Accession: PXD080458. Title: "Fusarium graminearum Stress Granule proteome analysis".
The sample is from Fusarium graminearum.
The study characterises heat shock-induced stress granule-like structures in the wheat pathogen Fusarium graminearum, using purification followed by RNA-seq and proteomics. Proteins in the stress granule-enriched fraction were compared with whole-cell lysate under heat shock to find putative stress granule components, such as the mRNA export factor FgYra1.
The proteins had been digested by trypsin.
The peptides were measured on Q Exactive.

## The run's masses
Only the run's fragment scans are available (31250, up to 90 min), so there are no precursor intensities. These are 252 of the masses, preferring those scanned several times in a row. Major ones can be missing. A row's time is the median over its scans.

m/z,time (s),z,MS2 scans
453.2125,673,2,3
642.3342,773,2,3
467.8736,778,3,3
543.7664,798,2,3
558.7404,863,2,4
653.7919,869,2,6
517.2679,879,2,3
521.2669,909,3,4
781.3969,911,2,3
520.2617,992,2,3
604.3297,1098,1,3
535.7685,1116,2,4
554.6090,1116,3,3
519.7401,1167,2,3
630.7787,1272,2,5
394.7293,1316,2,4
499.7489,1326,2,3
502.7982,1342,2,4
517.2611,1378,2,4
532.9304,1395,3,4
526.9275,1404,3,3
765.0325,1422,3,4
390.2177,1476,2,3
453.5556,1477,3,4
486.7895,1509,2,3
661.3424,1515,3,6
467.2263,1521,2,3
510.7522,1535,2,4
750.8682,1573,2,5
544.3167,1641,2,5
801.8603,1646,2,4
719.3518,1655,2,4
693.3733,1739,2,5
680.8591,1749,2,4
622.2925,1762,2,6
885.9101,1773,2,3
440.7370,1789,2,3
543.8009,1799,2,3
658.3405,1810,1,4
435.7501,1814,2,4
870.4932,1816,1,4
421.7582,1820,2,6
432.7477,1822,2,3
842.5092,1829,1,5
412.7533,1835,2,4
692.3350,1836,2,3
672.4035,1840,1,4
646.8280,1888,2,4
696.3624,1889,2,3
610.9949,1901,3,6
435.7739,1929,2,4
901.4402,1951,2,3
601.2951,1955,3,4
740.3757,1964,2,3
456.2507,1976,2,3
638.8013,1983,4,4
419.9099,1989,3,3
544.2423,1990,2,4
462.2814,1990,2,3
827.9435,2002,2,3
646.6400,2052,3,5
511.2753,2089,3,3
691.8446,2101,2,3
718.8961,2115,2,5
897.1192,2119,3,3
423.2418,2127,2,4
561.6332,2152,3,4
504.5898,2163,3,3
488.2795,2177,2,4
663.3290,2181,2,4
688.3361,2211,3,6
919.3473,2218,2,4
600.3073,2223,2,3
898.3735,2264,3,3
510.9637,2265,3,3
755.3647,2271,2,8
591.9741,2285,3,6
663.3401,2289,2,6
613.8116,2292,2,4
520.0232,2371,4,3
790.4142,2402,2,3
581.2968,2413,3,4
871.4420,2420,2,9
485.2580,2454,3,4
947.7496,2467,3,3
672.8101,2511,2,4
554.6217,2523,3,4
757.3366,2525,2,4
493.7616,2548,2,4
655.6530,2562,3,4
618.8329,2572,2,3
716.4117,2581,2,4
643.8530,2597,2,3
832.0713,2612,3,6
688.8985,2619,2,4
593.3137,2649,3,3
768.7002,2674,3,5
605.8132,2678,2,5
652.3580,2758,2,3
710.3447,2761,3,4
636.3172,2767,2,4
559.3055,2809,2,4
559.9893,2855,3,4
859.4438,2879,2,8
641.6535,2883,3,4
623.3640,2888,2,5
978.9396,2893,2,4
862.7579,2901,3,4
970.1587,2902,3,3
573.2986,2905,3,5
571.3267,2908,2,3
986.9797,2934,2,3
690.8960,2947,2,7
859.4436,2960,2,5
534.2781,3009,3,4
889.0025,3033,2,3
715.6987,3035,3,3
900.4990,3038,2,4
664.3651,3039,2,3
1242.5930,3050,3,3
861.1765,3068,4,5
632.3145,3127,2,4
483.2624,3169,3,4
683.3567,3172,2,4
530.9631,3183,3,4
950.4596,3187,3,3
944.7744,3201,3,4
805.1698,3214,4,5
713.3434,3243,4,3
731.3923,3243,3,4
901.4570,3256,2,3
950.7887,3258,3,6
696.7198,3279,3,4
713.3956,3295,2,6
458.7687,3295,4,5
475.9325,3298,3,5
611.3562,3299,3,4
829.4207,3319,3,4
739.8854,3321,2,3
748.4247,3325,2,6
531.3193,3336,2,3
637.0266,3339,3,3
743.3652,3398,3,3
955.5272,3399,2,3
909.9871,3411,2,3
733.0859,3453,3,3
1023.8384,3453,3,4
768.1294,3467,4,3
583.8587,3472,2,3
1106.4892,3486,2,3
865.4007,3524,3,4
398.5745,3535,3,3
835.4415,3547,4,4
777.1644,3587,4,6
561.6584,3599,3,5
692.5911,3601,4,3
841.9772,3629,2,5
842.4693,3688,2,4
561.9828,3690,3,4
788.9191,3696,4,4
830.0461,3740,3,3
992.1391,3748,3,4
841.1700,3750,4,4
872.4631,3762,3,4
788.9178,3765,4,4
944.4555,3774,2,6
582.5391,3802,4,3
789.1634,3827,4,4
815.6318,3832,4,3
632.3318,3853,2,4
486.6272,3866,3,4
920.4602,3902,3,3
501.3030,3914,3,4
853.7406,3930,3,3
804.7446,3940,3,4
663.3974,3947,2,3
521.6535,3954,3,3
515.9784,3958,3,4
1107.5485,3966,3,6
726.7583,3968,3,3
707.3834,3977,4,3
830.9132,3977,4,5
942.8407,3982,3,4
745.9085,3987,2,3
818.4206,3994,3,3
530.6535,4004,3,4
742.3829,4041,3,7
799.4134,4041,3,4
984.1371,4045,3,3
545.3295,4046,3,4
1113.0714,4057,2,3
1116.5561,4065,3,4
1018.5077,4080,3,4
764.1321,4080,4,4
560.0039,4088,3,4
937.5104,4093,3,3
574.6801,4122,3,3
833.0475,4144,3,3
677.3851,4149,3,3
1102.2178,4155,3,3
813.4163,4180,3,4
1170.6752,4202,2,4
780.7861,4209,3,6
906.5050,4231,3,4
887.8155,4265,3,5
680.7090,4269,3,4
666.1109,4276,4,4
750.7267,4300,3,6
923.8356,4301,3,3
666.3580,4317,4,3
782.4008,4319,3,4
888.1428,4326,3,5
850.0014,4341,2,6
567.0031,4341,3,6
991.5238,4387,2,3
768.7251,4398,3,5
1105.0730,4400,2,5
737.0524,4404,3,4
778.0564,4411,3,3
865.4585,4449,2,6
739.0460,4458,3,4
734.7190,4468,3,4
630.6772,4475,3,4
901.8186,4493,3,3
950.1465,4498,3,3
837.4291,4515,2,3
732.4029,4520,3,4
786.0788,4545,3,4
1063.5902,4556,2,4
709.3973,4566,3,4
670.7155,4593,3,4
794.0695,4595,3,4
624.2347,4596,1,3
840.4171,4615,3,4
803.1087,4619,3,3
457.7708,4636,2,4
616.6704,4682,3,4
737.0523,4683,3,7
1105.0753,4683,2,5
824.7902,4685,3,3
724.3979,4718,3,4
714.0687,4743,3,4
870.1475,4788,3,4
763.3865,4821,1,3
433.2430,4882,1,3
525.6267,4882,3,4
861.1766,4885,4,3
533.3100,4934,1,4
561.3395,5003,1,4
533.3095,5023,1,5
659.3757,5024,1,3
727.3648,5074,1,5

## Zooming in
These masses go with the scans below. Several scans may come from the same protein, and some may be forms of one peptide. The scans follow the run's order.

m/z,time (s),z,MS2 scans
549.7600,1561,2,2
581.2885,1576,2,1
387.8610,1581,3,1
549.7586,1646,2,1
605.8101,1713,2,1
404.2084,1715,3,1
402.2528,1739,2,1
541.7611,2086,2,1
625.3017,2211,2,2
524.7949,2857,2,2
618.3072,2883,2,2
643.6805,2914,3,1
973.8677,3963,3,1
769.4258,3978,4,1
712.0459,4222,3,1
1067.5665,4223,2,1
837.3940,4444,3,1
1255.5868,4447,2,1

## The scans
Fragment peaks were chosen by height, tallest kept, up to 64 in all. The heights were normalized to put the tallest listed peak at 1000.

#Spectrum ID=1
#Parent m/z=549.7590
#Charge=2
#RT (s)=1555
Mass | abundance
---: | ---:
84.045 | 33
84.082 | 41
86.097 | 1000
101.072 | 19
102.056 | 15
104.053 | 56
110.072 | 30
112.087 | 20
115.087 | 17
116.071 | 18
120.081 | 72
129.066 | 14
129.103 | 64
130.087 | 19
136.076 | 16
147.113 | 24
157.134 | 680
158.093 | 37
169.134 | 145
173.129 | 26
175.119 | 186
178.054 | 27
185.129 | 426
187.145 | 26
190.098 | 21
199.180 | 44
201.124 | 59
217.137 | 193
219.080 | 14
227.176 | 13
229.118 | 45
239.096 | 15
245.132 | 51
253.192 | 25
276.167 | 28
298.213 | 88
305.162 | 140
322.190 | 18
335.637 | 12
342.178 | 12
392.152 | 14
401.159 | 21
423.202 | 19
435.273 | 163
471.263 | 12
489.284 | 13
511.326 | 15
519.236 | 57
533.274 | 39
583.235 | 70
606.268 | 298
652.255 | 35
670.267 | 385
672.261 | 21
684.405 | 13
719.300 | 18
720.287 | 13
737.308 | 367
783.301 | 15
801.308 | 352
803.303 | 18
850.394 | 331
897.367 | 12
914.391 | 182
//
Peptide: AIIMSC[+57.0215]M[+15.9949]TR
Chance of being right: 99%
Protein: Sterol-4-alpha-carboxylate 3-dehydrogenase ERG26, decarboxylating (FUG_LOCUS257675, A0A4U9EP75, Gibberella zeae)
Identified fragments:
- 86.10: imm(L/I)
- 104.05: imm(M)
- 112.09: imm(R-NH3)
- 157.13: a2
- 158.09: y1-NH3
- 175.12: y1
- 185.13: b2
- 199.18: int(II-CO)
- 217.14: int(IM-CO)
- 219.08: int(MS)
- 227.18: int(II)
- 245.13: int(IM)
- 276.17: y2
- 298.21: b3
- 335.64: y5++
- 392.15: y6-H2O++
- 401.16: y6++
- 423.20: y3
- 519.24: y4-CH4SO
- 583.24: y4
- 606.27: y5-CH4SO
- 652.26: y5-H2O
- 670.27: y5
- 737.31: y6-CH4SO
- 783.30: y6-H2O
- 801.31: y6
- 850.39: y7-CH4SO
- 897.37: y7-NH3
- 914.39: y7

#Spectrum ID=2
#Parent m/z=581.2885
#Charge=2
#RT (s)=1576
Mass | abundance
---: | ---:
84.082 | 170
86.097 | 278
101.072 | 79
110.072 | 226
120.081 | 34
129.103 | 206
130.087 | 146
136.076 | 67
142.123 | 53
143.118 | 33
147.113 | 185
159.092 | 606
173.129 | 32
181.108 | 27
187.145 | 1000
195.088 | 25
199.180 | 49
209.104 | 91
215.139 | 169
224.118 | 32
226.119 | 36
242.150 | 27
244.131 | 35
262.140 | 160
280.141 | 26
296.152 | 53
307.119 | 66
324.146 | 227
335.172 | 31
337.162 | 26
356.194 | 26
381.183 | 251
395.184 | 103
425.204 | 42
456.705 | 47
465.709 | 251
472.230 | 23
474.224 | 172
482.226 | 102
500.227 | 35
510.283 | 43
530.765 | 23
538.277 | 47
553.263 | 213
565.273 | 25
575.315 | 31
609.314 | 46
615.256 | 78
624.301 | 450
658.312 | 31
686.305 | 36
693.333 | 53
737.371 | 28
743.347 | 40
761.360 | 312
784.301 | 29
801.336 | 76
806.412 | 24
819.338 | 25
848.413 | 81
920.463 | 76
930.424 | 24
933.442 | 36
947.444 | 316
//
Peptide: TIWHAAGYDK
Chance of being right: 99%
Protein: Sterol-4-alpha-carboxylate 3-dehydrogenase ERG26, decarboxylating (FUG_LOCUS257675, A0A4U9EP75, Gibberella zeae)
Identified fragments:
- 84.08: imm(K-NH3)
- 86.10: imm(L/I)
- 110.07: imm(H)
- 129.10: y1-H2O
- 130.09: y1-NH3
- 136.08: imm(Y)
- 147.11: y1
- 159.09: imm(W)
- 181.11: int(HA-CO)
- 187.15: a2
- 209.10: int(HA)
- 215.14: b2
- 244.13: y2-H2O
- 262.14: y2
- 280.14: int(HAA)
- 296.15: int(WH-CO)
- 324.15: int(WH)
- 337.16: int(HAAG)
- 381.18: y7++
- 395.18: int(WHA)
- 425.20: y3
- 465.71: y8-NH3++
- 474.22: y8++
- 482.23: y4
- 510.28: a4
- 530.77: y9++
- 538.28: b4
- 553.26: y5
- 609.31: b5
- 624.30: y6
- 737.37: b7
- 743.35: y7-H2O
- 761.36: y7
- 947.44: y8

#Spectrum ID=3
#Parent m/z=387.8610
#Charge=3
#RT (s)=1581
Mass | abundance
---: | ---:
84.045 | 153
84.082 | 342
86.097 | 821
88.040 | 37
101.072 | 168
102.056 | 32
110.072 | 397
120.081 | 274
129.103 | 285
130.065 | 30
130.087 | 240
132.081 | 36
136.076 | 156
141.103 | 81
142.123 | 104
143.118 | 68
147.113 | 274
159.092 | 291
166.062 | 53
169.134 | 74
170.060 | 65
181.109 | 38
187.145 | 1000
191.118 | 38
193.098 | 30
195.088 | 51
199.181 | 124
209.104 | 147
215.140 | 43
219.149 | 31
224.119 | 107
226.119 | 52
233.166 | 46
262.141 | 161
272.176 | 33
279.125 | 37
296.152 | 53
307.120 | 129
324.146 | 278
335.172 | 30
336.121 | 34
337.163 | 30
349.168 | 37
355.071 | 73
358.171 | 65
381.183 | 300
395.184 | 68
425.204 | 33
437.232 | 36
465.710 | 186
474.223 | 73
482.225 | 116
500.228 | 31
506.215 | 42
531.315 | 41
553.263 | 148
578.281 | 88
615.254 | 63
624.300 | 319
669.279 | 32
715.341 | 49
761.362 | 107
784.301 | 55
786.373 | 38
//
The same neutral mass as scan 2, in a different charge state and at about the same time. Recurring here: scan 2's y2, y3, y4, y5, y6, y7, y7++ and y8++.
Peptide: TIWHAAGYDK
Chance of being right: 99%
Protein: Sterol-4-alpha-carboxylate 3-dehydrogenase ERG26, decarboxylating (FUG_LOCUS257675, A0A4U9EP75, Gibberella zeae)
Identified fragments:
- 84.08: imm(K-NH3)
- 86.10: imm(L/I)
- 88.04: imm(D)
- 110.07: imm(H)
- 129.10: y1-H2O
- 130.09: y1-NH3
- 136.08: imm(Y)
- 147.11: y1
- 159.09: imm(W)
- 181.11: int(HA-CO)
- 187.15: a2
- 209.10: int(HA)
- 215.14: b2
- 262.14: y2
- 296.15: int(WH-CO)
- 324.15: int(WH)
- 336.12: int(GYD)
- 337.16: int(HAAG)
- 381.18: y7++
- 395.18: int(WHA)
- 425.20: y3
- 437.23: int(IWH)
- 465.71: y8-NH3++
- 474.22: y8++
- 482.23: y4
- 553.26: y5
- 624.30: y6
- 761.36: y7

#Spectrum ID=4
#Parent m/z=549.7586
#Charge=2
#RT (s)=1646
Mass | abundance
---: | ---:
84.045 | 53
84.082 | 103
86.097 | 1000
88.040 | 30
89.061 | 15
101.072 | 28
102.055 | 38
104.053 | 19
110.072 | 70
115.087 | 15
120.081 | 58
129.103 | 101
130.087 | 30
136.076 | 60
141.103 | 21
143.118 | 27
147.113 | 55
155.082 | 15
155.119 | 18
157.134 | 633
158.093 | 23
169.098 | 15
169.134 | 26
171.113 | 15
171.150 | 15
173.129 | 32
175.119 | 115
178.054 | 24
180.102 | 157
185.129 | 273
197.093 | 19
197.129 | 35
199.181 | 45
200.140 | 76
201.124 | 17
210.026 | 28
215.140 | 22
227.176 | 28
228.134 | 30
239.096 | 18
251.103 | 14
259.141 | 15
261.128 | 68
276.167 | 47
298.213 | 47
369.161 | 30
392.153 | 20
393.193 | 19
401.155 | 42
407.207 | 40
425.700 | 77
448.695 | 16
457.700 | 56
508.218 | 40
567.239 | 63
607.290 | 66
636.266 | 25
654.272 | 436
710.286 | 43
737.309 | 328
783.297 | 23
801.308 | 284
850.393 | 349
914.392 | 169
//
Same precursor as scan 1, but 2 min later. A modification may sit on another residue here, which would move the fragments between the two sites. The peaks in common include scan 1's b2, b3, y1, y2, y6, y6++ and y7.
Peptide: AIIM[+15.9949]SC[+57.0215]MTR
Chance of being right: 99%
Protein: Sterol-4-alpha-carboxylate 3-dehydrogenase ERG26, decarboxylating (FUG_LOCUS257675, A0A4U9EP75, Gibberella zeae)
Identified fragments:
- 86.10: imm(L/I)
- 104.05: imm(M)
- 157.13: a2
- 158.09: y1-NH3
- 175.12: y1
- 185.13: b2
- 199.18: int(II-CO)
- 227.18: int(II)
- 259.14: y2-NH3
- 261.13: int(IM[+15.9949])
- 276.17: y2
- 298.21: b3
- 369.16: y6-CH4SO++
- 392.15: y6-H2O++
- 401.16: y6++
- 407.21: y3
- 425.70: y7-CH4SO++
- 448.70: y7-H2O++
- 457.70: y7++
- 567.24: y4
- 636.27: y5-H2O
- 654.27: y5
- 737.31: y6-CH4SO
- 783.30: y6-H2O
- 801.31: y6
- 850.39: y7-CH4SO
- 914.39: y7

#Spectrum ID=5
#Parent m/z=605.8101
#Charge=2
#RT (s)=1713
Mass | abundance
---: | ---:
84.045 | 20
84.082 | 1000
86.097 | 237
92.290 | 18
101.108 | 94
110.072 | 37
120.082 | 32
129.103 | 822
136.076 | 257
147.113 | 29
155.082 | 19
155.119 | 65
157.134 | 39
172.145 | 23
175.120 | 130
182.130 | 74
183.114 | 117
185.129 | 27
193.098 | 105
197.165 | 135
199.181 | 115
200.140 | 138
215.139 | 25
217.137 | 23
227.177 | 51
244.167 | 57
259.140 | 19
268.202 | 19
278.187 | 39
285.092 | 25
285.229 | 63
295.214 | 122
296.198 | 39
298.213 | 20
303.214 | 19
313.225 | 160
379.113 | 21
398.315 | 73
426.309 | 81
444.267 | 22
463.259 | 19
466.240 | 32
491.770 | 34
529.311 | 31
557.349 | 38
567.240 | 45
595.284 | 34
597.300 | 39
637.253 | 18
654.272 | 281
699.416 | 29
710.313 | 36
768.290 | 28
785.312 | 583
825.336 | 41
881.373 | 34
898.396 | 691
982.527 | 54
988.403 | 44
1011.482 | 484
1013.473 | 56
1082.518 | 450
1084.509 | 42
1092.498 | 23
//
Against scan 4, the neutral mass is about 112.10 Da heavier. Shared peaks include that scan's y1, y4 and y5.
Peptide: KAIIMSC[+57.0215]MTR
Chance of being right: 99%
Protein: Sterol-4-alpha-carboxylate 3-dehydrogenase ERG26, decarboxylating (FUG_LOCUS257675, A0A4U9EP75, Gibberella zeae)
Identified fragments:
- 84.08: imm(K-NH3)
- 86.10: imm(L/I)
- 101.11: a1
- 157.13: int(AI-CO)
- 172.15: a2
- 175.12: y1
- 182.13: b2-H2O
- 183.11: b2-NH3
- 185.13: int(AI)
- 199.18: int(II-CO)
- 200.14: b2
- 227.18: int(II)
- 259.14: y2-NH3
- 285.23: a3
- 295.21: b3-H2O
- 296.20: b3-NH3
- 298.21: int(AII)
- 313.23: b3
- 379.11: int(MSC[+57.0215])
- 398.32: a4
- 426.31: b4
- 557.35: b5
- 567.24: y4
- 597.30: precursor-NH3++
- 654.27: y5
- 768.29: y6-NH3
- 785.31: y6
- 881.37: y7-NH3
- 898.40: y7
- 1011.48: y8
- 1082.52: y9

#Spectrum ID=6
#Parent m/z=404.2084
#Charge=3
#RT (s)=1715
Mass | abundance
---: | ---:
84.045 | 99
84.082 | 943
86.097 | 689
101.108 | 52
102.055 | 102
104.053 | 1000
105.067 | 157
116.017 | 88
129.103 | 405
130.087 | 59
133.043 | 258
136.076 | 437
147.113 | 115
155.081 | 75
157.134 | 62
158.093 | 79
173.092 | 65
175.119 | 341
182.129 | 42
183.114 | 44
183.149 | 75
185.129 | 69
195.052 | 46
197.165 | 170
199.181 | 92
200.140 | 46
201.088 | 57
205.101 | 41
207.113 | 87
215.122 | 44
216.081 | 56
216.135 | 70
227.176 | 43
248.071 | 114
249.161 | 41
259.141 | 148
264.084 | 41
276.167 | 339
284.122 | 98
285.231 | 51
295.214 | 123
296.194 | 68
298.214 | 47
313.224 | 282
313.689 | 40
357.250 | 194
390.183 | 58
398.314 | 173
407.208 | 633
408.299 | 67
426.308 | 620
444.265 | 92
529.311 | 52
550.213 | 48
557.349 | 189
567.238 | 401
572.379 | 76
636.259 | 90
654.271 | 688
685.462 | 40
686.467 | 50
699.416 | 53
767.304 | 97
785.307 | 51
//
The same neutral mass as scan 5, at another charge and at about the same time. Shared peaks include that scan's b2, b3, b4, b5, y1, y4, y5 and y6.
Peptide: KAIIMSC[+57.0215]MTR
Chance of being right: 99%
Protein: Sterol-4-alpha-carboxylate 3-dehydrogenase ERG26, decarboxylating (FUG_LOCUS257675, A0A4U9EP75, Gibberella zeae)
Identified fragments:
- 84.08: imm(K-NH3)
- 86.10: imm(L/I)
- 101.11: a1
- 104.05: imm(M)
- 133.04: imm(C(cam))
- 157.13: int(AI-CO)
- 158.09: y1-NH3
- 175.12: y1
- 182.13: b2-H2O
- 183.11: b2-NH3
- 185.13: int(AI)
- 199.18: int(II-CO)
- 200.14: b2
- 227.18: int(II)
- 248.07: int(SC[+57.0215])
- 259.14: y2-NH3
- 276.17: y2
- 284.12: y4++
- 285.23: a3
- 295.21: b3-H2O
- 296.19: b3-NH3
- 298.21: int(AII)
- 313.22: b3
- 313.69: b6-H2O++
- 390.18: y3-NH3
- 398.31: a4
- 407.21: y3
- 408.30: b4-H2O
- 426.31: b4
- 550.21: y4-NH3
- 557.35: b5
- 567.24: y4
- 636.26: y5-H2O
- 654.27: y5
- 767.30: y6-H2O
- 785.31: y6

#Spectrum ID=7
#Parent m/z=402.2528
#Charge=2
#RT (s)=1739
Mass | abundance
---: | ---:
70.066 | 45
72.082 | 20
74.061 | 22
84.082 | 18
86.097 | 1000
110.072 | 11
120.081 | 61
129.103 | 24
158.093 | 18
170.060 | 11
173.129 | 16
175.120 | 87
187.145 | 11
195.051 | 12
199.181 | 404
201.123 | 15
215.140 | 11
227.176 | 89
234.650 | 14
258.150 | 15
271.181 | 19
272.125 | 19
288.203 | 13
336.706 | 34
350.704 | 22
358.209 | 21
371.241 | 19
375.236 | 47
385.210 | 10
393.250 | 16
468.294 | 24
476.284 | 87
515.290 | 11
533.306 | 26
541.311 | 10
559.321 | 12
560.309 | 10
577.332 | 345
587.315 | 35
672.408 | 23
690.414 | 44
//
Peptide: LLTTSIR
Chance of being right: 99%
Protein: Sterol-4-alpha-carboxylate 3-dehydrogenase ERG26, decarboxylating (FUG_LOCUS257675, A0A4U9EP75, Gibberella zeae)
Identified fragments:
- 74.06: imm(T)
- 86.10: imm(L/I)
- 158.09: y1-NH3
- 173.13: int(SI-CO)
- 175.12: y1
- 187.15: int(LT-CO)
- 199.18: a2
- 201.12: int(SI)
- 215.14: int(LT)
- 227.18: b2
- 288.20: y2
- 336.71: y6-H2O++
- 358.21: y3-NH3
- 375.24: y3
- 393.25: precursor-H2O++
- 476.28: y4
- 559.32: y5-H2O
- 560.31: y5-NH3
- 577.33: y5
- 672.41: y6-H2O
- 690.41: y6

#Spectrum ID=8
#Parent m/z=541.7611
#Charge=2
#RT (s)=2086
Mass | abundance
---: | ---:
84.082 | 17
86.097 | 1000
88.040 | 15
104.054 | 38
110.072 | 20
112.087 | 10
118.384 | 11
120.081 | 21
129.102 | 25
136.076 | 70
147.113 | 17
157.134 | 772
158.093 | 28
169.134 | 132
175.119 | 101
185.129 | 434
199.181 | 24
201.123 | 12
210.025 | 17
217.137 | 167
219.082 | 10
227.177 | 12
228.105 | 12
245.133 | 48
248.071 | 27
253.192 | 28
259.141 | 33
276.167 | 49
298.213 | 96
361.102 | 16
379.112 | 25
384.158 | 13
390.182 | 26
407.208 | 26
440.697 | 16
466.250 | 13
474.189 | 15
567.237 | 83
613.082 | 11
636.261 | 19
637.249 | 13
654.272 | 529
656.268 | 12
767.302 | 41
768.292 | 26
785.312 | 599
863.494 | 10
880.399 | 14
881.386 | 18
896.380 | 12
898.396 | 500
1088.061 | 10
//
Against scan 4, the neutral mass is about 15.99 Da lighter. Shared peaks include scan 4's b2, b3, y1, y2, y3, y4 and y5. Moved by the same mass: that scan's y6 to 785.31, y7 to 898.40.
Peptide: AIIMSC[+57.0215]MTR
Chance of being right: 99%
Protein: Sterol-4-alpha-carboxylate 3-dehydrogenase ERG26, decarboxylating (FUG_LOCUS257675, A0A4U9EP75, Gibberella zeae)
Identified fragments:
- 86.10: imm(L/I)
- 104.05: imm(M)
- 112.09: imm(R-NH3)
- 157.13: a2
- 158.09: y1-NH3
- 175.12: y1
- 185.13: b2
- 199.18: int(II-CO)
- 217.14: int(IM-CO)
- 219.08: int(MS)
- 227.18: int(II)
- 245.13: int(IM)
- 248.07: int(SC[+57.0215])
- 259.14: y2-NH3
- 276.17: y2
- 298.21: b3
- 361.10: int(MSC[+57.0215]-H2O)
- 379.11: int(MSC[+57.0215])
- 384.16: y6-H2O++
- 390.18: y3-NH3
- 407.21: y3
- 440.70: y7-H2O++
- 567.24: y4
- 636.26: y5-H2O
- 637.25: y5-NH3
- 654.27: y5
- 767.30: y6-H2O
- 768.29: y6-NH3
- 785.31: y6
- 898.40: y7

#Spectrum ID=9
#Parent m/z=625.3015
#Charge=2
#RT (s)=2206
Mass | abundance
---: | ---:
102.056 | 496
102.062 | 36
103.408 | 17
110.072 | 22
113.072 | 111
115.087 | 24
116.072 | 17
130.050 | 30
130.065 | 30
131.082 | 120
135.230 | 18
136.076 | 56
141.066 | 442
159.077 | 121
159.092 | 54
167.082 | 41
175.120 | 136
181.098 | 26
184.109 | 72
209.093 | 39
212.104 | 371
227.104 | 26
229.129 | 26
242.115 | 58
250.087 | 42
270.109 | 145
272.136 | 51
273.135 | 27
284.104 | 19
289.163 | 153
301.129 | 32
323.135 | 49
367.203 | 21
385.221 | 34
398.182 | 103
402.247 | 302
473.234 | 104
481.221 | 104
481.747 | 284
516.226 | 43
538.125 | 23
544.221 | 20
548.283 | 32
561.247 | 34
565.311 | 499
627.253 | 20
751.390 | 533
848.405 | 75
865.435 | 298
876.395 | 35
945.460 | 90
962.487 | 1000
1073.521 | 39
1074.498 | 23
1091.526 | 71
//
Peptide: GTEPNWYLNR
Chance of being right: 99%
Protein: Sterol-4-alpha-carboxylate 3-dehydrogenase ERG26, decarboxylating (FUG_LOCUS257675, A0A4U9EP75, Gibberella zeae)
Identified fragments:
- 102.06: imm(E)
- 131.08: a2
- 136.08: imm(Y)
- 141.07: b2-H2O
- 159.08: b2
- 159.09: imm(W)
- 175.12: y1
- 184.11: int(PN-CO)
- 209.09: int(EP-H2O)
- 212.10: int(PN)
- 227.10: int(EP)
- 270.11: b3-H2O
- 272.14: y2-NH3
- 273.14: int(NW-CO)
- 289.16: y2
- 301.13: int(NW)
- 385.22: y3-NH3
- 398.18: int(PNW)
- 402.25: y3
- 473.23: y7-NH3++
- 481.75: y7++
- 548.28: y4-NH3
- 561.25: int(PNWY)
- 565.31: y4
- 751.39: y5
- 848.41: y6-NH3
- 865.44: y6
- 945.46: y7-NH3
- 962.49: y7
- 1073.52: y8-H2O
- 1074.50: y8-NH3
- 1091.53: y8

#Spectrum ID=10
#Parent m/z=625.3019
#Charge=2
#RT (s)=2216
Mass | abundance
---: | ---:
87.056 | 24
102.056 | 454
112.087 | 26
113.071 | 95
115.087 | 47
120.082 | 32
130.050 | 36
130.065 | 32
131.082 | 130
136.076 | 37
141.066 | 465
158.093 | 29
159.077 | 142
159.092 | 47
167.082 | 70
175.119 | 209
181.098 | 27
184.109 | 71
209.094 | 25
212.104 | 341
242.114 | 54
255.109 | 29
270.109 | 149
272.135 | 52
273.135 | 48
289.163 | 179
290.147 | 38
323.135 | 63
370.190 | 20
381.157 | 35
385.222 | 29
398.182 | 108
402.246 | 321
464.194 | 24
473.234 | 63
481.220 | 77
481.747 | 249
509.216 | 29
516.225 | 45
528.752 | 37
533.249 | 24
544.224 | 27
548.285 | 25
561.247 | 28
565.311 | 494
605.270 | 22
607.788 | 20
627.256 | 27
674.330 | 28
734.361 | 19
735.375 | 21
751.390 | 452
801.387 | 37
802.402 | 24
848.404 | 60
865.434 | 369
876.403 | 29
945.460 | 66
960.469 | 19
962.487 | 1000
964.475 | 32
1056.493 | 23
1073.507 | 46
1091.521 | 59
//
Same precursor as scan 9 and at about the same time. Shared peaks include scan 9's y2, y3, y4, y5, y6, y7, y7++ and y8.
Peptide: GTEPNWYLNR
Chance of being right: 99%
Protein: Sterol-4-alpha-carboxylate 3-dehydrogenase ERG26, decarboxylating (FUG_LOCUS257675, A0A4U9EP75, Gibberella zeae)
Identified fragments:
- 87.06: imm(N)
- 102.06: imm(E)
- 112.09: imm(R-NH3)
- 131.08: a2
- 136.08: imm(Y)
- 141.07: b2-H2O
- 158.09: y1-NH3
- 159.08: b2
- 159.09: imm(W)
- 175.12: y1
- 184.11: int(PN-CO)
- 212.10: int(PN)
- 270.11: b3-H2O
- 272.14: y2-NH3
- 289.16: y2
- 385.22: y3-NH3
- 398.18: int(PNW)
- 402.25: y3
- 464.19: int(NWY)
- 473.23: y7-NH3++
- 481.75: y7++
- 548.29: y4-NH3
- 561.25: int(PNWY)
- 565.31: y4
- 674.33: int(PNWYL)
- 734.36: y5-NH3
- 751.39: y5
- 848.40: y6-NH3
- 865.43: y6
- 945.46: y7-NH3
- 962.49: y7
- 1091.52: y8

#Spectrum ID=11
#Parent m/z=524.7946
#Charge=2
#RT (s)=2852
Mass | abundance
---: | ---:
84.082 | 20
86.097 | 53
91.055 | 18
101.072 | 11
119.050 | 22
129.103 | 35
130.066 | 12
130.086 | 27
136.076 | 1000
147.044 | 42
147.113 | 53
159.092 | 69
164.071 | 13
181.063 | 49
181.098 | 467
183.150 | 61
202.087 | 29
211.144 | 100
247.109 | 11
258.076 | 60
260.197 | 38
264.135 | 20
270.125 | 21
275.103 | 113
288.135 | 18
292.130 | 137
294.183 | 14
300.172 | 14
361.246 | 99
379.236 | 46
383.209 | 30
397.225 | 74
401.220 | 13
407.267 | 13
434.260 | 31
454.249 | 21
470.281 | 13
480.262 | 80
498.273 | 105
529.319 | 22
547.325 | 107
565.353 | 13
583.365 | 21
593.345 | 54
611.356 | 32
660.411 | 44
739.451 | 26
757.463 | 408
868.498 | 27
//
Peptide: YQPLWTLK
Chance of being right: 99%
Protein: Sterol-4-alpha-carboxylate 3-dehydrogenase ERG26, decarboxylating (FUG_LOCUS257675, A0A4U9EP75, Gibberella zeae)
Identified fragments:
- 84.08: imm(K-NH3)
- 86.10: imm(L/I)
- 101.07: imm(Q)
- 129.10: y1-H2O
- 130.09: y1-NH3
- 136.08: imm(Y)
- 147.11: y1
- 159.09: imm(W)
- 183.15: int(PL-CO)
- 211.14: int(PL)
- 260.20: y2
- 264.14: a2
- 270.13: int(WT-H2O)
- 275.10: b2-NH3
- 288.14: int(WT)
- 292.13: b2
- 300.17: int(LW)
- 361.25: y3
- 379.24: y6++
- 383.21: int(LWT-H2O)
- 397.23: int(PLW)
- 401.22: int(LWT)
- 434.26: y7-H2O++
- 498.27: int(PLWT)
- 529.32: y4-H2O
- 547.33: y4
- 611.36: int(PLWTL)
- 660.41: y5
- 739.45: y6-H2O
- 757.46: y6
- 868.50: y7-NH3

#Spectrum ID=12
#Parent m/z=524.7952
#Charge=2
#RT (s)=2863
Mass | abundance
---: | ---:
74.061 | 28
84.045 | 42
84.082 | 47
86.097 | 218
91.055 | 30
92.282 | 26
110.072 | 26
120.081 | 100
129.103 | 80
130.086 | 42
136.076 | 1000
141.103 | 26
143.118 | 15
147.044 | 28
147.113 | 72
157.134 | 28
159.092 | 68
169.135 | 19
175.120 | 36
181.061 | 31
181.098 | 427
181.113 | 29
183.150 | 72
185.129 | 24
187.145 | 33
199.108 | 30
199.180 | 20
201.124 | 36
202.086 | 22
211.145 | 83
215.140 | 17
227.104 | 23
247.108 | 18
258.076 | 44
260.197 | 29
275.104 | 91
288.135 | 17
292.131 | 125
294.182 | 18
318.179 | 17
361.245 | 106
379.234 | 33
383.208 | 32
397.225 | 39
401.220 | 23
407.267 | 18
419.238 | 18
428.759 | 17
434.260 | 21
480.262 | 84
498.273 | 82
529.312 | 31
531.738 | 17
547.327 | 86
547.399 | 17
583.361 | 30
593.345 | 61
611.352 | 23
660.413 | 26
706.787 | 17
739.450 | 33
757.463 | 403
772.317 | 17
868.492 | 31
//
Same precursor as scan 11 and at about the same time. Shared peaks include that scan's b2, y1, y2, y3, y4, y5, y6 and y6++.
Peptide: YQPLWTLK
Chance of being right: 99%
Protein: Sterol-4-alpha-carboxylate 3-dehydrogenase ERG26, decarboxylating (FUG_LOCUS257675, A0A4U9EP75, Gibberella zeae)
Identified fragments:
- 74.06: imm(T)
- 84.05: imm(Q-NH3)
- 84.08: imm(K-NH3)
- 86.10: imm(L/I)
- 129.10: y1-H2O
- 130.09: y1-NH3
- 136.08: imm(Y)
- 147.11: y1
- 159.09: imm(W)
- 183.15: int(PL-CO)
- 187.15: int(TL-CO)
- 211.15: int(PL)
- 215.14: int(TL)
- 260.20: y2
- 275.10: b2-NH3
- 288.14: int(WT)
- 292.13: b2
- 361.25: y3
- 379.23: y6++
- 383.21: int(LWT-H2O)
- 397.23: int(PLW)
- 401.22: int(LWT)
- 434.26: y7-H2O++
- 498.27: int(PLWT)
- 529.31: y4-H2O
- 547.33: y4
- 660.41: y5
- 739.45: y6-H2O
- 757.46: y6
- 868.49: y7-NH3

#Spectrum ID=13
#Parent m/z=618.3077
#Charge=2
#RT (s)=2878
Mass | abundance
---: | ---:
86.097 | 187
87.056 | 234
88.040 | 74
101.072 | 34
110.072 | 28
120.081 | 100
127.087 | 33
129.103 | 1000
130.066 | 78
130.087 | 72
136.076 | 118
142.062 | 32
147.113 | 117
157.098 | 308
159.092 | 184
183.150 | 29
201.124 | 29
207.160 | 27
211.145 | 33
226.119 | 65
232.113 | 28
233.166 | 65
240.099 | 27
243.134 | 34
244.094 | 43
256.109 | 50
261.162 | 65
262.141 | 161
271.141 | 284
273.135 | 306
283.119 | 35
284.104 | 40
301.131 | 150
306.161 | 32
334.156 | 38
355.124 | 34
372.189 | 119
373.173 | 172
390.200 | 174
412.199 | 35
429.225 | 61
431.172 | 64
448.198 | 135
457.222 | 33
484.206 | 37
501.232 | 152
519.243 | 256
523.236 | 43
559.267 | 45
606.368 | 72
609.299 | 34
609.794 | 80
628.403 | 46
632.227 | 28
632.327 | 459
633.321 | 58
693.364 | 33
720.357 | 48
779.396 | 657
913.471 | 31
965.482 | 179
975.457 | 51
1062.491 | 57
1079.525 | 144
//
Peptide: GVNWFLEQDK
Chance of being right: 99%
Protein: Sterol-4-alpha-carboxylate 3-dehydrogenase ERG26, decarboxylating (FUG_LOCUS257675, A0A4U9EP75, Gibberella zeae)
Identified fragments:
- 86.10: imm(L/I)
- 87.06: imm(N)
- 88.04: imm(D)
- 101.07: imm(Q)
- 120.08: imm(F)
- 129.10: a2
- 130.09: y1-NH3
- 147.11: y1
- 157.10: b2
- 159.09: imm(W)
- 233.17: int(FL-CO)
- 243.13: int(LE)
- 244.09: int(QD)
- 261.16: int(FL)
- 262.14: y2
- 271.14: b3
- 273.14: int(NW-CO)
- 301.13: int(NW)
- 306.16: int(WF-CO)
- 334.16: int(WF)
- 372.19: y3-H2O
- 373.17: y3-NH3
- 390.20: y3
- 429.23: a4
- 448.20: int(NWF)
- 457.22: b4
- 501.23: y4-H2O
- 519.24: y4
- 609.30: precursor-H2O++
- 609.79: precursor-NH3++
- 632.33: y5
- 779.40: y6
- 965.48: y7
- 1062.49: y8-NH3
- 1079.53: y8

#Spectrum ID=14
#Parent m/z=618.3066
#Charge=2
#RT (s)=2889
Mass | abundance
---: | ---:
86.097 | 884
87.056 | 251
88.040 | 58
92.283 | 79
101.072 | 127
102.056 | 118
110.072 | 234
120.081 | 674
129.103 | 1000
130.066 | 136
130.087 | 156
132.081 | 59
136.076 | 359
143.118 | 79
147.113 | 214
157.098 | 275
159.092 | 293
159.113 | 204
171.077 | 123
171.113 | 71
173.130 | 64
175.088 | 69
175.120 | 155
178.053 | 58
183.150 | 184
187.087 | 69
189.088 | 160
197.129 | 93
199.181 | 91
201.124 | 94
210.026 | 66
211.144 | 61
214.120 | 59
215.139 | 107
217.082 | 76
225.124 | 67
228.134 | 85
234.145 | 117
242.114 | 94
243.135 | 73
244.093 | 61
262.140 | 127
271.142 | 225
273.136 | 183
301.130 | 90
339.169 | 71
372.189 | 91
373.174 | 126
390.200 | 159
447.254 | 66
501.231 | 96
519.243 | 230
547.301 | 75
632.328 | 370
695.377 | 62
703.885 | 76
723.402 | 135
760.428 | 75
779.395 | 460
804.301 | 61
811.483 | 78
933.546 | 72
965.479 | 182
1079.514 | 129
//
The same precursor as scan 13 and at about the same time. Shared peaks include that scan's y1, y2, y3, y4, y5, y6, y7 and y8.
Peptide: GVNWFLEQDK
Chance of being right: 99%
Protein: Sterol-4-alpha-carboxylate 3-dehydrogenase ERG26, decarboxylating (FUG_LOCUS257675, A0A4U9EP75, Gibberella zeae)
Identified fragments:
- 86.10: imm(L/I)
- 87.06: imm(N)
- 88.04: imm(D)
- 101.07: imm(Q)
- 102.06: imm(E)
- 120.08: imm(F)
- 129.10: a2
- 130.09: y1-NH3
- 147.11: y1
- 157.10: b2
- 159.09: imm(W)
- 214.12: int(VN)
- 215.14: int(LE-CO)
- 225.12: int(LE-H2O)
- 243.14: int(LE)
- 244.09: int(QD)
- 262.14: y2
- 271.14: b3
- 273.14: int(NW-CO)
- 301.13: int(NW)
- 372.19: y3-H2O
- 373.17: y3-NH3
- 390.20: y3
- 501.23: y4-H2O
- 519.24: y4
- 632.33: y5
- 779.40: y6
- 965.48: y7
- 1079.51: y8

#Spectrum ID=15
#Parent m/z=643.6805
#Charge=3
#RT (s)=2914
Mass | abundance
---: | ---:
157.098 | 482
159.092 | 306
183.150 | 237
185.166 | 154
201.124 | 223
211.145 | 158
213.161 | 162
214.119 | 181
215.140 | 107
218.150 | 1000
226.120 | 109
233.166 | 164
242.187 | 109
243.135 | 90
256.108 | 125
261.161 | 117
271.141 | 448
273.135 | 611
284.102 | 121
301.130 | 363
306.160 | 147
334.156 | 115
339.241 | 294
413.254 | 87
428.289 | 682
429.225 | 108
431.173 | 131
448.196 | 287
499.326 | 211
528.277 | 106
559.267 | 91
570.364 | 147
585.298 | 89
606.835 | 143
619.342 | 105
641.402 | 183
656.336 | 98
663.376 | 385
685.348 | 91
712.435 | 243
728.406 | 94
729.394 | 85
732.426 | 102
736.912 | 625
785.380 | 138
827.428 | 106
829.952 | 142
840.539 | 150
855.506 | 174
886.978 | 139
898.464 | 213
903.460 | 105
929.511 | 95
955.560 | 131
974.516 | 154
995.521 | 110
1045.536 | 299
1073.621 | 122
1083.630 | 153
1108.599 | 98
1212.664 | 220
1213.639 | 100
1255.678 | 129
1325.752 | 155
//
Against scan 13, this peptide measures about 693.42 Da heavier. Recurring here: that scan's b2 and b3. Moved by the same mass: scan 13's y1 to 840.54 (y9 here), y2 to 955.56 (y10 here), y3 to 1083.63 (y11 here), y4 to 1212.66 (y12 here), y5 to 1325.75 (y13 here).
Peptide: GVNWFLEQDKAAAAPIKA
Chance of being right: 99%
Protein: Sterol-4-alpha-carboxylate 3-dehydrogenase ERG26, decarboxylating (FUG_LOCUS257675, A0A4U9EP75, Gibberella zeae)
Identified fragments:
- 157.10: b2
- 159.09: imm(W)
- 183.15: int(PI-CO)
- 201.12: y2-NH3
- 211.15: int(PI)
- 214.12: int(VN)
- 215.14: int(LE-CO)
- 218.15: y2
- 233.17: int(FL-CO)
- 242.19: int(IK)
- 243.14: int(LE)
- 261.16: int(FL)
- 271.14: b3
- 273.14: int(NW-CO)
- 301.13: int(NW)
- 306.16: int(WF-CO)
- 334.16: int(WF)
- 339.24: int(PIK)
- 428.29: y4
- 499.33: y5
- 570.36: y6
- 606.84: y12++
- 641.40: y7
- 663.38: y13++
- 712.44: y8
- 728.41: y14-NH3++
- 736.91: y14++
- 829.95: y15++
- 840.54: y9
- 886.98: y16++
- 955.56: y10
- 1083.63: y11
- 1212.66: y12
- 1325.75: y13

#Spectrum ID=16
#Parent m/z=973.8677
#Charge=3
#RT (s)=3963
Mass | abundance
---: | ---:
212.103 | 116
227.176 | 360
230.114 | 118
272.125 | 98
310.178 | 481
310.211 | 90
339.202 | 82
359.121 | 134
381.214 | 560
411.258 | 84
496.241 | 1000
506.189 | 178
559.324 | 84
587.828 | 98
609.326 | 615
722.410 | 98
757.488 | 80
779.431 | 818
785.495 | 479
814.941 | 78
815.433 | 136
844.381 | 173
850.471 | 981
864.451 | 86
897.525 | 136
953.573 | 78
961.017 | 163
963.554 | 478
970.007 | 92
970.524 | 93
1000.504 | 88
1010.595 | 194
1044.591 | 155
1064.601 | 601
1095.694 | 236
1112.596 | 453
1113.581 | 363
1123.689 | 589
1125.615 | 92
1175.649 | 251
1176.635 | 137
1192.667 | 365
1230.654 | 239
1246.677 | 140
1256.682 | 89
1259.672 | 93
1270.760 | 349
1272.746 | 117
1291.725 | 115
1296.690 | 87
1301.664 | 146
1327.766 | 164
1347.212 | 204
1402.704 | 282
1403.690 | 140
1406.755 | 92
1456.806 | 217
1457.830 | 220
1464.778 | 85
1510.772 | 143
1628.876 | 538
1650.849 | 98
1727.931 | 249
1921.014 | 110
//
Peptide: LLTTSIRPAGIFGEGDVQTLAGILN[+0.9840]AYK
Chance of being right: 99%
Protein: Sterol-4-alpha-carboxylate 3-dehydrogenase ERG26, decarboxylating (FUG_LOCUS257675, A0A4U9EP75, Gibberella zeae)
Identified fragments:
- 212.10: int(QT-H2O)
- 227.18: b2
- 230.11: int(QT)
- 272.13: int(GDV)
- 310.18: y2
- 310.21: b3-H2O
- 339.20: int(PAGI)
- 359.12: int(GEGD)
- 381.21: y3
- 411.26: b4-H2O
- 496.24: y4
- 587.83: y11-H2O++
- 609.33: y5
- 722.41: y6
- 779.43: y7
- 785.50: b7
- 814.94: b16++
- 850.47: y8
- 953.57: b9
- 963.55: y9
- 970.01: b19-H2O++
- 970.52: b19-NH3++
- 1010.60: b10
- 1064.60: y10
- 1095.69: a11
- 1123.69: b11
- 1175.65: y11-NH3
- 1192.67: y11
- 1270.76: b12
- 1291.73: y12
- 1296.69: y25++
- 1327.77: b13
- 1347.21: y26++
- 1406.76: y13
- 1456.81: b14
- 1628.88: b16
- 1727.93: b17

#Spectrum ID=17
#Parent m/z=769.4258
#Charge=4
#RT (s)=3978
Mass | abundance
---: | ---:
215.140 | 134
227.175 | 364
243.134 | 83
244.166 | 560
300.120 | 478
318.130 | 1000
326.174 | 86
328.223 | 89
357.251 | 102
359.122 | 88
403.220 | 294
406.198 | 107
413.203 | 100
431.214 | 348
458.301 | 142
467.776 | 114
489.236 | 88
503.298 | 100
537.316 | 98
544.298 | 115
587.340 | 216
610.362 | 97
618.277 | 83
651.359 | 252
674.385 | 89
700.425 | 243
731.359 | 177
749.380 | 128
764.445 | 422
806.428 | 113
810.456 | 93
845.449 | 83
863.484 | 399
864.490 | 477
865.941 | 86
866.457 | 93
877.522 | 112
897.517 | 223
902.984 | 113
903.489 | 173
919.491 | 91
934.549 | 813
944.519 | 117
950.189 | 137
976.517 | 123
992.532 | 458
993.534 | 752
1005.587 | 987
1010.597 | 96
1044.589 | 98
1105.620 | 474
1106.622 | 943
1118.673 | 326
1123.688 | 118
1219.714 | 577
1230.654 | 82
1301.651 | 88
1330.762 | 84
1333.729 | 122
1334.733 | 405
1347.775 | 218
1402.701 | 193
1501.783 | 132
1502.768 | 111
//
Relative to scan 16, the neutral mass is about 155.09 Da heavier. Shared peaks include that scan's b2, b10 and b11. Shifted by that mass: scan 16's y6 to 877.52 (y7 here), y10 to 1219.71 (y11 here), y11 to 1347.78 (y12 here).
Peptide: LLTTSIRPAGIFGEGDVQTLAGILNAYKR
Chance of being right: 90%
Protein: Sterol-4-alpha-carboxylate 3-dehydrogenase ERG26, decarboxylating (FUG_LOCUS257675, A0A4U9EP75, Gibberella zeae)
Identified fragments:
- 227.18: b2
- 328.22: b3
- 359.12: int(GEGD)
- 403.22: int(LTTS)
- 467.78: y8++
- 503.30: y9++
- 537.32: y4
- 610.36: y11++
- 651.36: y5
- 674.39: y12++
- 764.45: y6
- 806.43: b16-NH3++
- 877.52: y7
- 902.98: y17++
- 903.49: y17++ M+1
- 919.49: b18-H2O++
- 934.55: y8
- 950.19: y27+++
- 976.52: y18++
- 1005.59: y9
- 1010.60: b10
- 1118.67: y10
- 1123.69: b11
- 1219.71: y11
- 1330.76: y12-NH3
- 1347.78: y12
Likely co-fragmented peptide: TTDILEYIETLPK (2+), giving y2 244.17, b3 318.13, y3 357.25, b4 431.21, y4 458.30, b5 544.30, y5 587.34, y6 700.43, y7 863.48, y8 992.53, y9 1105.62, y11 1333.73

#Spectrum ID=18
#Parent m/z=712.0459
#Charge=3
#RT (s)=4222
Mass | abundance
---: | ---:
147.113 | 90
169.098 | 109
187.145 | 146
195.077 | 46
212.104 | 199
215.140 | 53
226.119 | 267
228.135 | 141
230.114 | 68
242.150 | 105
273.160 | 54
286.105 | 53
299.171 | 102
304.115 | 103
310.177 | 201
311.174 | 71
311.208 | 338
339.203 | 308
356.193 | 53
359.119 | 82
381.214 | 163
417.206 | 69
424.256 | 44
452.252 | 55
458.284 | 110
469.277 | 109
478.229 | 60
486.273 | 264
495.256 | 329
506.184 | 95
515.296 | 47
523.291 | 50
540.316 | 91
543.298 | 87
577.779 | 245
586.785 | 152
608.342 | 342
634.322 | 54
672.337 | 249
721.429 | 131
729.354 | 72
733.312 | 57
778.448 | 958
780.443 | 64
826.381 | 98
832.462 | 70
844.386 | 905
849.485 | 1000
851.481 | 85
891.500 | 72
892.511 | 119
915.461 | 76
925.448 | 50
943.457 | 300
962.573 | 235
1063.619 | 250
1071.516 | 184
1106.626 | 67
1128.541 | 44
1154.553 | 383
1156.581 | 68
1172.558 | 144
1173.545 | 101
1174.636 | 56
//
Peptide: PAGIFGEGDVQTLAGILNAYK
Chance of being right: 99%
Protein: Sterol-4-alpha-carboxylate 3-dehydrogenase ERG26, decarboxylating (FUG_LOCUS257675, A0A4U9EP75, Gibberella zeae)
Identified fragments:
- 147.11: y1
- 169.10: b2
- 187.15: int(TL-CO)
- 212.10: int(QT-H2O)
- 215.14: int(TL)
- 226.12: b3
- 228.14: int(VQ)
- 230.11: int(QT)
- 242.15: int(AGI)
- 299.17: int(LNA)
- 310.18: y2
- 311.21: a4
- 339.20: b4
- 359.12: int(GEGD)
- 381.21: y3
- 478.23: y4-NH3
- 486.27: b5
- 495.26: y4
- 515.30: a6
- 543.30: b6
- 608.34: y5
- 672.34: b7
- 721.43: y6
- 729.35: b8
- 778.45: y7
- 826.38: b9-H2O
- 832.46: y8-NH3
- 844.39: b9
- 849.49: y8
- 915.46: a10
- 925.45: b10-H2O
- 943.46: b10
- 962.57: y9
- 1063.62: y10
- 1071.52: b11
- 1154.55: b12-H2O
- 1172.56: b12

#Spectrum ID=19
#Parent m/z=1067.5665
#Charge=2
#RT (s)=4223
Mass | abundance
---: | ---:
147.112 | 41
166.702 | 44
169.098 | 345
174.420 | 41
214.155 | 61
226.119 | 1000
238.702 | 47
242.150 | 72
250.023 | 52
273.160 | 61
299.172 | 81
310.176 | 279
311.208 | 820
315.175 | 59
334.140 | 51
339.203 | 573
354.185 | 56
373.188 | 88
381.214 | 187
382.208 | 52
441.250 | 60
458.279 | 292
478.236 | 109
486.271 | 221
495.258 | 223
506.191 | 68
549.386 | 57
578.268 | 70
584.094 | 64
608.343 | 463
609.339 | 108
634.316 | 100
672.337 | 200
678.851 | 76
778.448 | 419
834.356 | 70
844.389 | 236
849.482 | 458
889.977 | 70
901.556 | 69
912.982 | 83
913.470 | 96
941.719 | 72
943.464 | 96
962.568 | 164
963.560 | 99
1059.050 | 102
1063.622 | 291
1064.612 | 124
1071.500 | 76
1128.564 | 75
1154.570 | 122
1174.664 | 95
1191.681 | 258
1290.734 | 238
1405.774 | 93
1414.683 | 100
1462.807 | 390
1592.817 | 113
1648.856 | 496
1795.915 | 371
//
Same neutral mass as scan 18, at another charge and at about the same time. The peaks in common include that scan's y2, y3, y4, y5, y7, y8, y9 and y10.
Peptide: PAGIFGEGDVQTLAGILNAYK
Chance of being right: 99%
Protein: Sterol-4-alpha-carboxylate 3-dehydrogenase ERG26, decarboxylating (FUG_LOCUS257675, A0A4U9EP75, Gibberella zeae)
Identified fragments:
- 147.11: y1
- 169.10: b2
- 226.12: b3
- 242.15: int(AGI)
- 299.17: int(LNA)
- 310.18: y2
- 311.21: a4
- 334.14: int(FGE)
- 339.20: b4
- 381.21: y3
- 458.28: a5
- 478.24: y4-NH3
- 486.27: b5
- 495.26: y4
- 608.34: y5
- 672.34: b7
- 778.45: y7
- 844.39: b9
- 849.48: y8
- 943.46: b10
- 962.57: y9
- 1059.05: precursor-NH3++
- 1063.62: y10
- 1071.50: b11
- 1154.57: b12-H2O
- 1174.66: y11-NH3
- 1191.68: y11
- 1290.73: y12
- 1405.77: y13
- 1462.81: y14
- 1648.86: y16
- 1795.92: y17

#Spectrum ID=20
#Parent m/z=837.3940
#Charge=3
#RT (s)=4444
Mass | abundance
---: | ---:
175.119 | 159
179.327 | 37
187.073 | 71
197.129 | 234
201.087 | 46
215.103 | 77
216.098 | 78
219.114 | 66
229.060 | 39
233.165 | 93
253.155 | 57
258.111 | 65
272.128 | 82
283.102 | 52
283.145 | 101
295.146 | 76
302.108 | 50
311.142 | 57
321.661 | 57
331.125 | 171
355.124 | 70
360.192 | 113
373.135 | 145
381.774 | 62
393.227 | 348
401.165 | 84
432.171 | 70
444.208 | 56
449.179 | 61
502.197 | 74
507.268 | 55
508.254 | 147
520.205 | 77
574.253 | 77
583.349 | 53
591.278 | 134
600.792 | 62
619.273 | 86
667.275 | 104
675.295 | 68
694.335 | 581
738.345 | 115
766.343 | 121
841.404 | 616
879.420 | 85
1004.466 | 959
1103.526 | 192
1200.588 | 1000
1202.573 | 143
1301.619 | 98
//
Peptide: VDGEAFFITNDTPVYFWDFAR
Chance of being right: 99%
Protein: Sterol-4-alpha-carboxylate 3-dehydrogenase ERG26, decarboxylating (FUG_LOCUS257675, A0A4U9EP75, Gibberella zeae)
Identified fragments:
- 175.12: y1
- 187.07: int(GE)
- 197.13: int(PV)
- 201.09: int(EA)
- 215.10: b2
- 216.10: int(TN)
- 219.11: int(AF)
- 258.11: int(GEA)
- 272.13: b3
- 283.15: int(YF-CO)
- 295.15: int(FF)
- 311.14: int(YF)
- 331.13: int(TND)
- 360.19: int(PVY)
- 373.14: int(DGEA)
- 393.23: y3
- 401.17: b4
- 432.17: int(TNDT)
- 444.21: int(ITND)
- 508.25: y4
- 591.28: a6
- 600.79: y9++
- 619.27: b6
- 694.34: y5
- 738.35: a7
- 766.34: b7
- 841.40: y6
- 879.42: b8
- 1004.47: y7
- 1103.53: y8
- 1200.59: y9
- 1301.62: y10

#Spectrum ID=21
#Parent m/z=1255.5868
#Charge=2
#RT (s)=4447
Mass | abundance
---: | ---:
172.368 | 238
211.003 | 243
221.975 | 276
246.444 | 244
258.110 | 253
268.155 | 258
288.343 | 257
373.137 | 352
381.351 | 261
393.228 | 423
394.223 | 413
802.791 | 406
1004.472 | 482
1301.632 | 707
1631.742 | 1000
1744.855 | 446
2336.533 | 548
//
The same neutral mass as scan 20, in a different charge state and at about the same time. Shared peaks include scan 20's y3, y7 and y10.
Peptide: VDGEAFFITNDTPVYFWDFAR
Chance of being right: 90%
Protein: Sterol-4-alpha-carboxylate 3-dehydrogenase ERG26, decarboxylating (FUG_LOCUS257675, A0A4U9EP75, Gibberella zeae)
Identified fragments:
- 258.11: int(GEA)
- 373.14: int(DGEA)
- 393.23: y3
- 1004.47: y7
- 1301.63: y10
- 1631.74: y13
- 1744.86: y14

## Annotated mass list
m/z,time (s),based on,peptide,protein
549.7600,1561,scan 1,AIIMSC[+57.0215]M[+15.9949]TR,"Sterol-4-alpha-carboxylate 3-dehydrogenase ERG26, decarboxylating (A0A4U9EP75)"
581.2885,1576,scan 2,TIWHAAGYDK,"Sterol-4-alpha-carboxylate 3-dehydrogenase ERG26, decarboxylating (A0A4U9EP75)"
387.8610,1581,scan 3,TIWHAAGYDK,"Sterol-4-alpha-carboxylate 3-dehydrogenase ERG26, decarboxylating (A0A4U9EP75)"
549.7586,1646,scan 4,AIIM[+15.9949]SC[+57.0215]MTR,"Sterol-4-alpha-carboxylate 3-dehydrogenase ERG26, decarboxylating (A0A4U9EP75)"
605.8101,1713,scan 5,KAIIMSC[+57.0215]MTR,"Sterol-4-alpha-carboxylate 3-dehydrogenase ERG26, decarboxylating (A0A4U9EP75)"
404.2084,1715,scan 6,KAIIMSC[+57.0215]MTR,"Sterol-4-alpha-carboxylate 3-dehydrogenase ERG26, decarboxylating (A0A4U9EP75)"
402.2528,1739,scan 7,LLTTSIR,"Sterol-4-alpha-carboxylate 3-dehydrogenase ERG26, decarboxylating (A0A4U9EP75)"
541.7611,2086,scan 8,AIIMSC[+57.0215]MTR,"Sterol-4-alpha-carboxylate 3-dehydrogenase ERG26, decarboxylating (A0A4U9EP75)"
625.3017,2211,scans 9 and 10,GTEPNWYLNR,"Sterol-4-alpha-carboxylate 3-dehydrogenase ERG26, decarboxylating (A0A4U9EP75)"
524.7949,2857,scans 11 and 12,YQPLWTLK,"Sterol-4-alpha-carboxylate 3-dehydrogenase ERG26, decarboxylating (A0A4U9EP75)"
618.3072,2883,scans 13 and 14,GVNWFLEQDK,"Sterol-4-alpha-carboxylate 3-dehydrogenase ERG26, decarboxylating (A0A4U9EP75)"
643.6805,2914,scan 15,GVNWFLEQDKAAAAPIKA,"Sterol-4-alpha-carboxylate 3-dehydrogenase ERG26, decarboxylating (A0A4U9EP75)"
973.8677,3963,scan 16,LLTTSIRPAGIFGEGDVQTLAGILN[+0.9840]AYK,"Sterol-4-alpha-carboxylate 3-dehydrogenase ERG26, decarboxylating (A0A4U9EP75)"
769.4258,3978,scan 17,LLTTSIRPAGIFGEGDVQTLAGILNAYKR,"Sterol-4-alpha-carboxylate 3-dehydrogenase ERG26, decarboxylating (A0A4U9EP75)"
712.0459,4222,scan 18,PAGIFGEGDVQTLAGILNAYK,"Sterol-4-alpha-carboxylate 3-dehydrogenase ERG26, decarboxylating (A0A4U9EP75)"
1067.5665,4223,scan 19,PAGIFGEGDVQTLAGILNAYK,"Sterol-4-alpha-carboxylate 3-dehydrogenase ERG26, decarboxylating (A0A4U9EP75)"
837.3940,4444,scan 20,VDGEAFFITNDTPVYFWDFAR,"Sterol-4-alpha-carboxylate 3-dehydrogenase ERG26, decarboxylating (A0A4U9EP75)"
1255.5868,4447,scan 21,VDGEAFFITNDTPVYFWDFAR,"Sterol-4-alpha-carboxylate 3-dehydrogenase ERG26, decarboxylating (A0A4U9EP75)"

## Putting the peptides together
- Scans 1, 2, 3, 4, 5, 6, 7, 8, 9, 10, 11, 12, 13, 14, 15, 16, 17, 18, 19, 20 and 21: 12 peptides of Sterol-4-alpha-carboxylate 3-dehydrogenase ERG26, decarboxylating (FUG_LOCUS257675, A0A4U9EP75, Gibberella zeae). These scans cover residues 221-249, 298-338, 364-373, 386-393 and 399-416 of its 416 residues.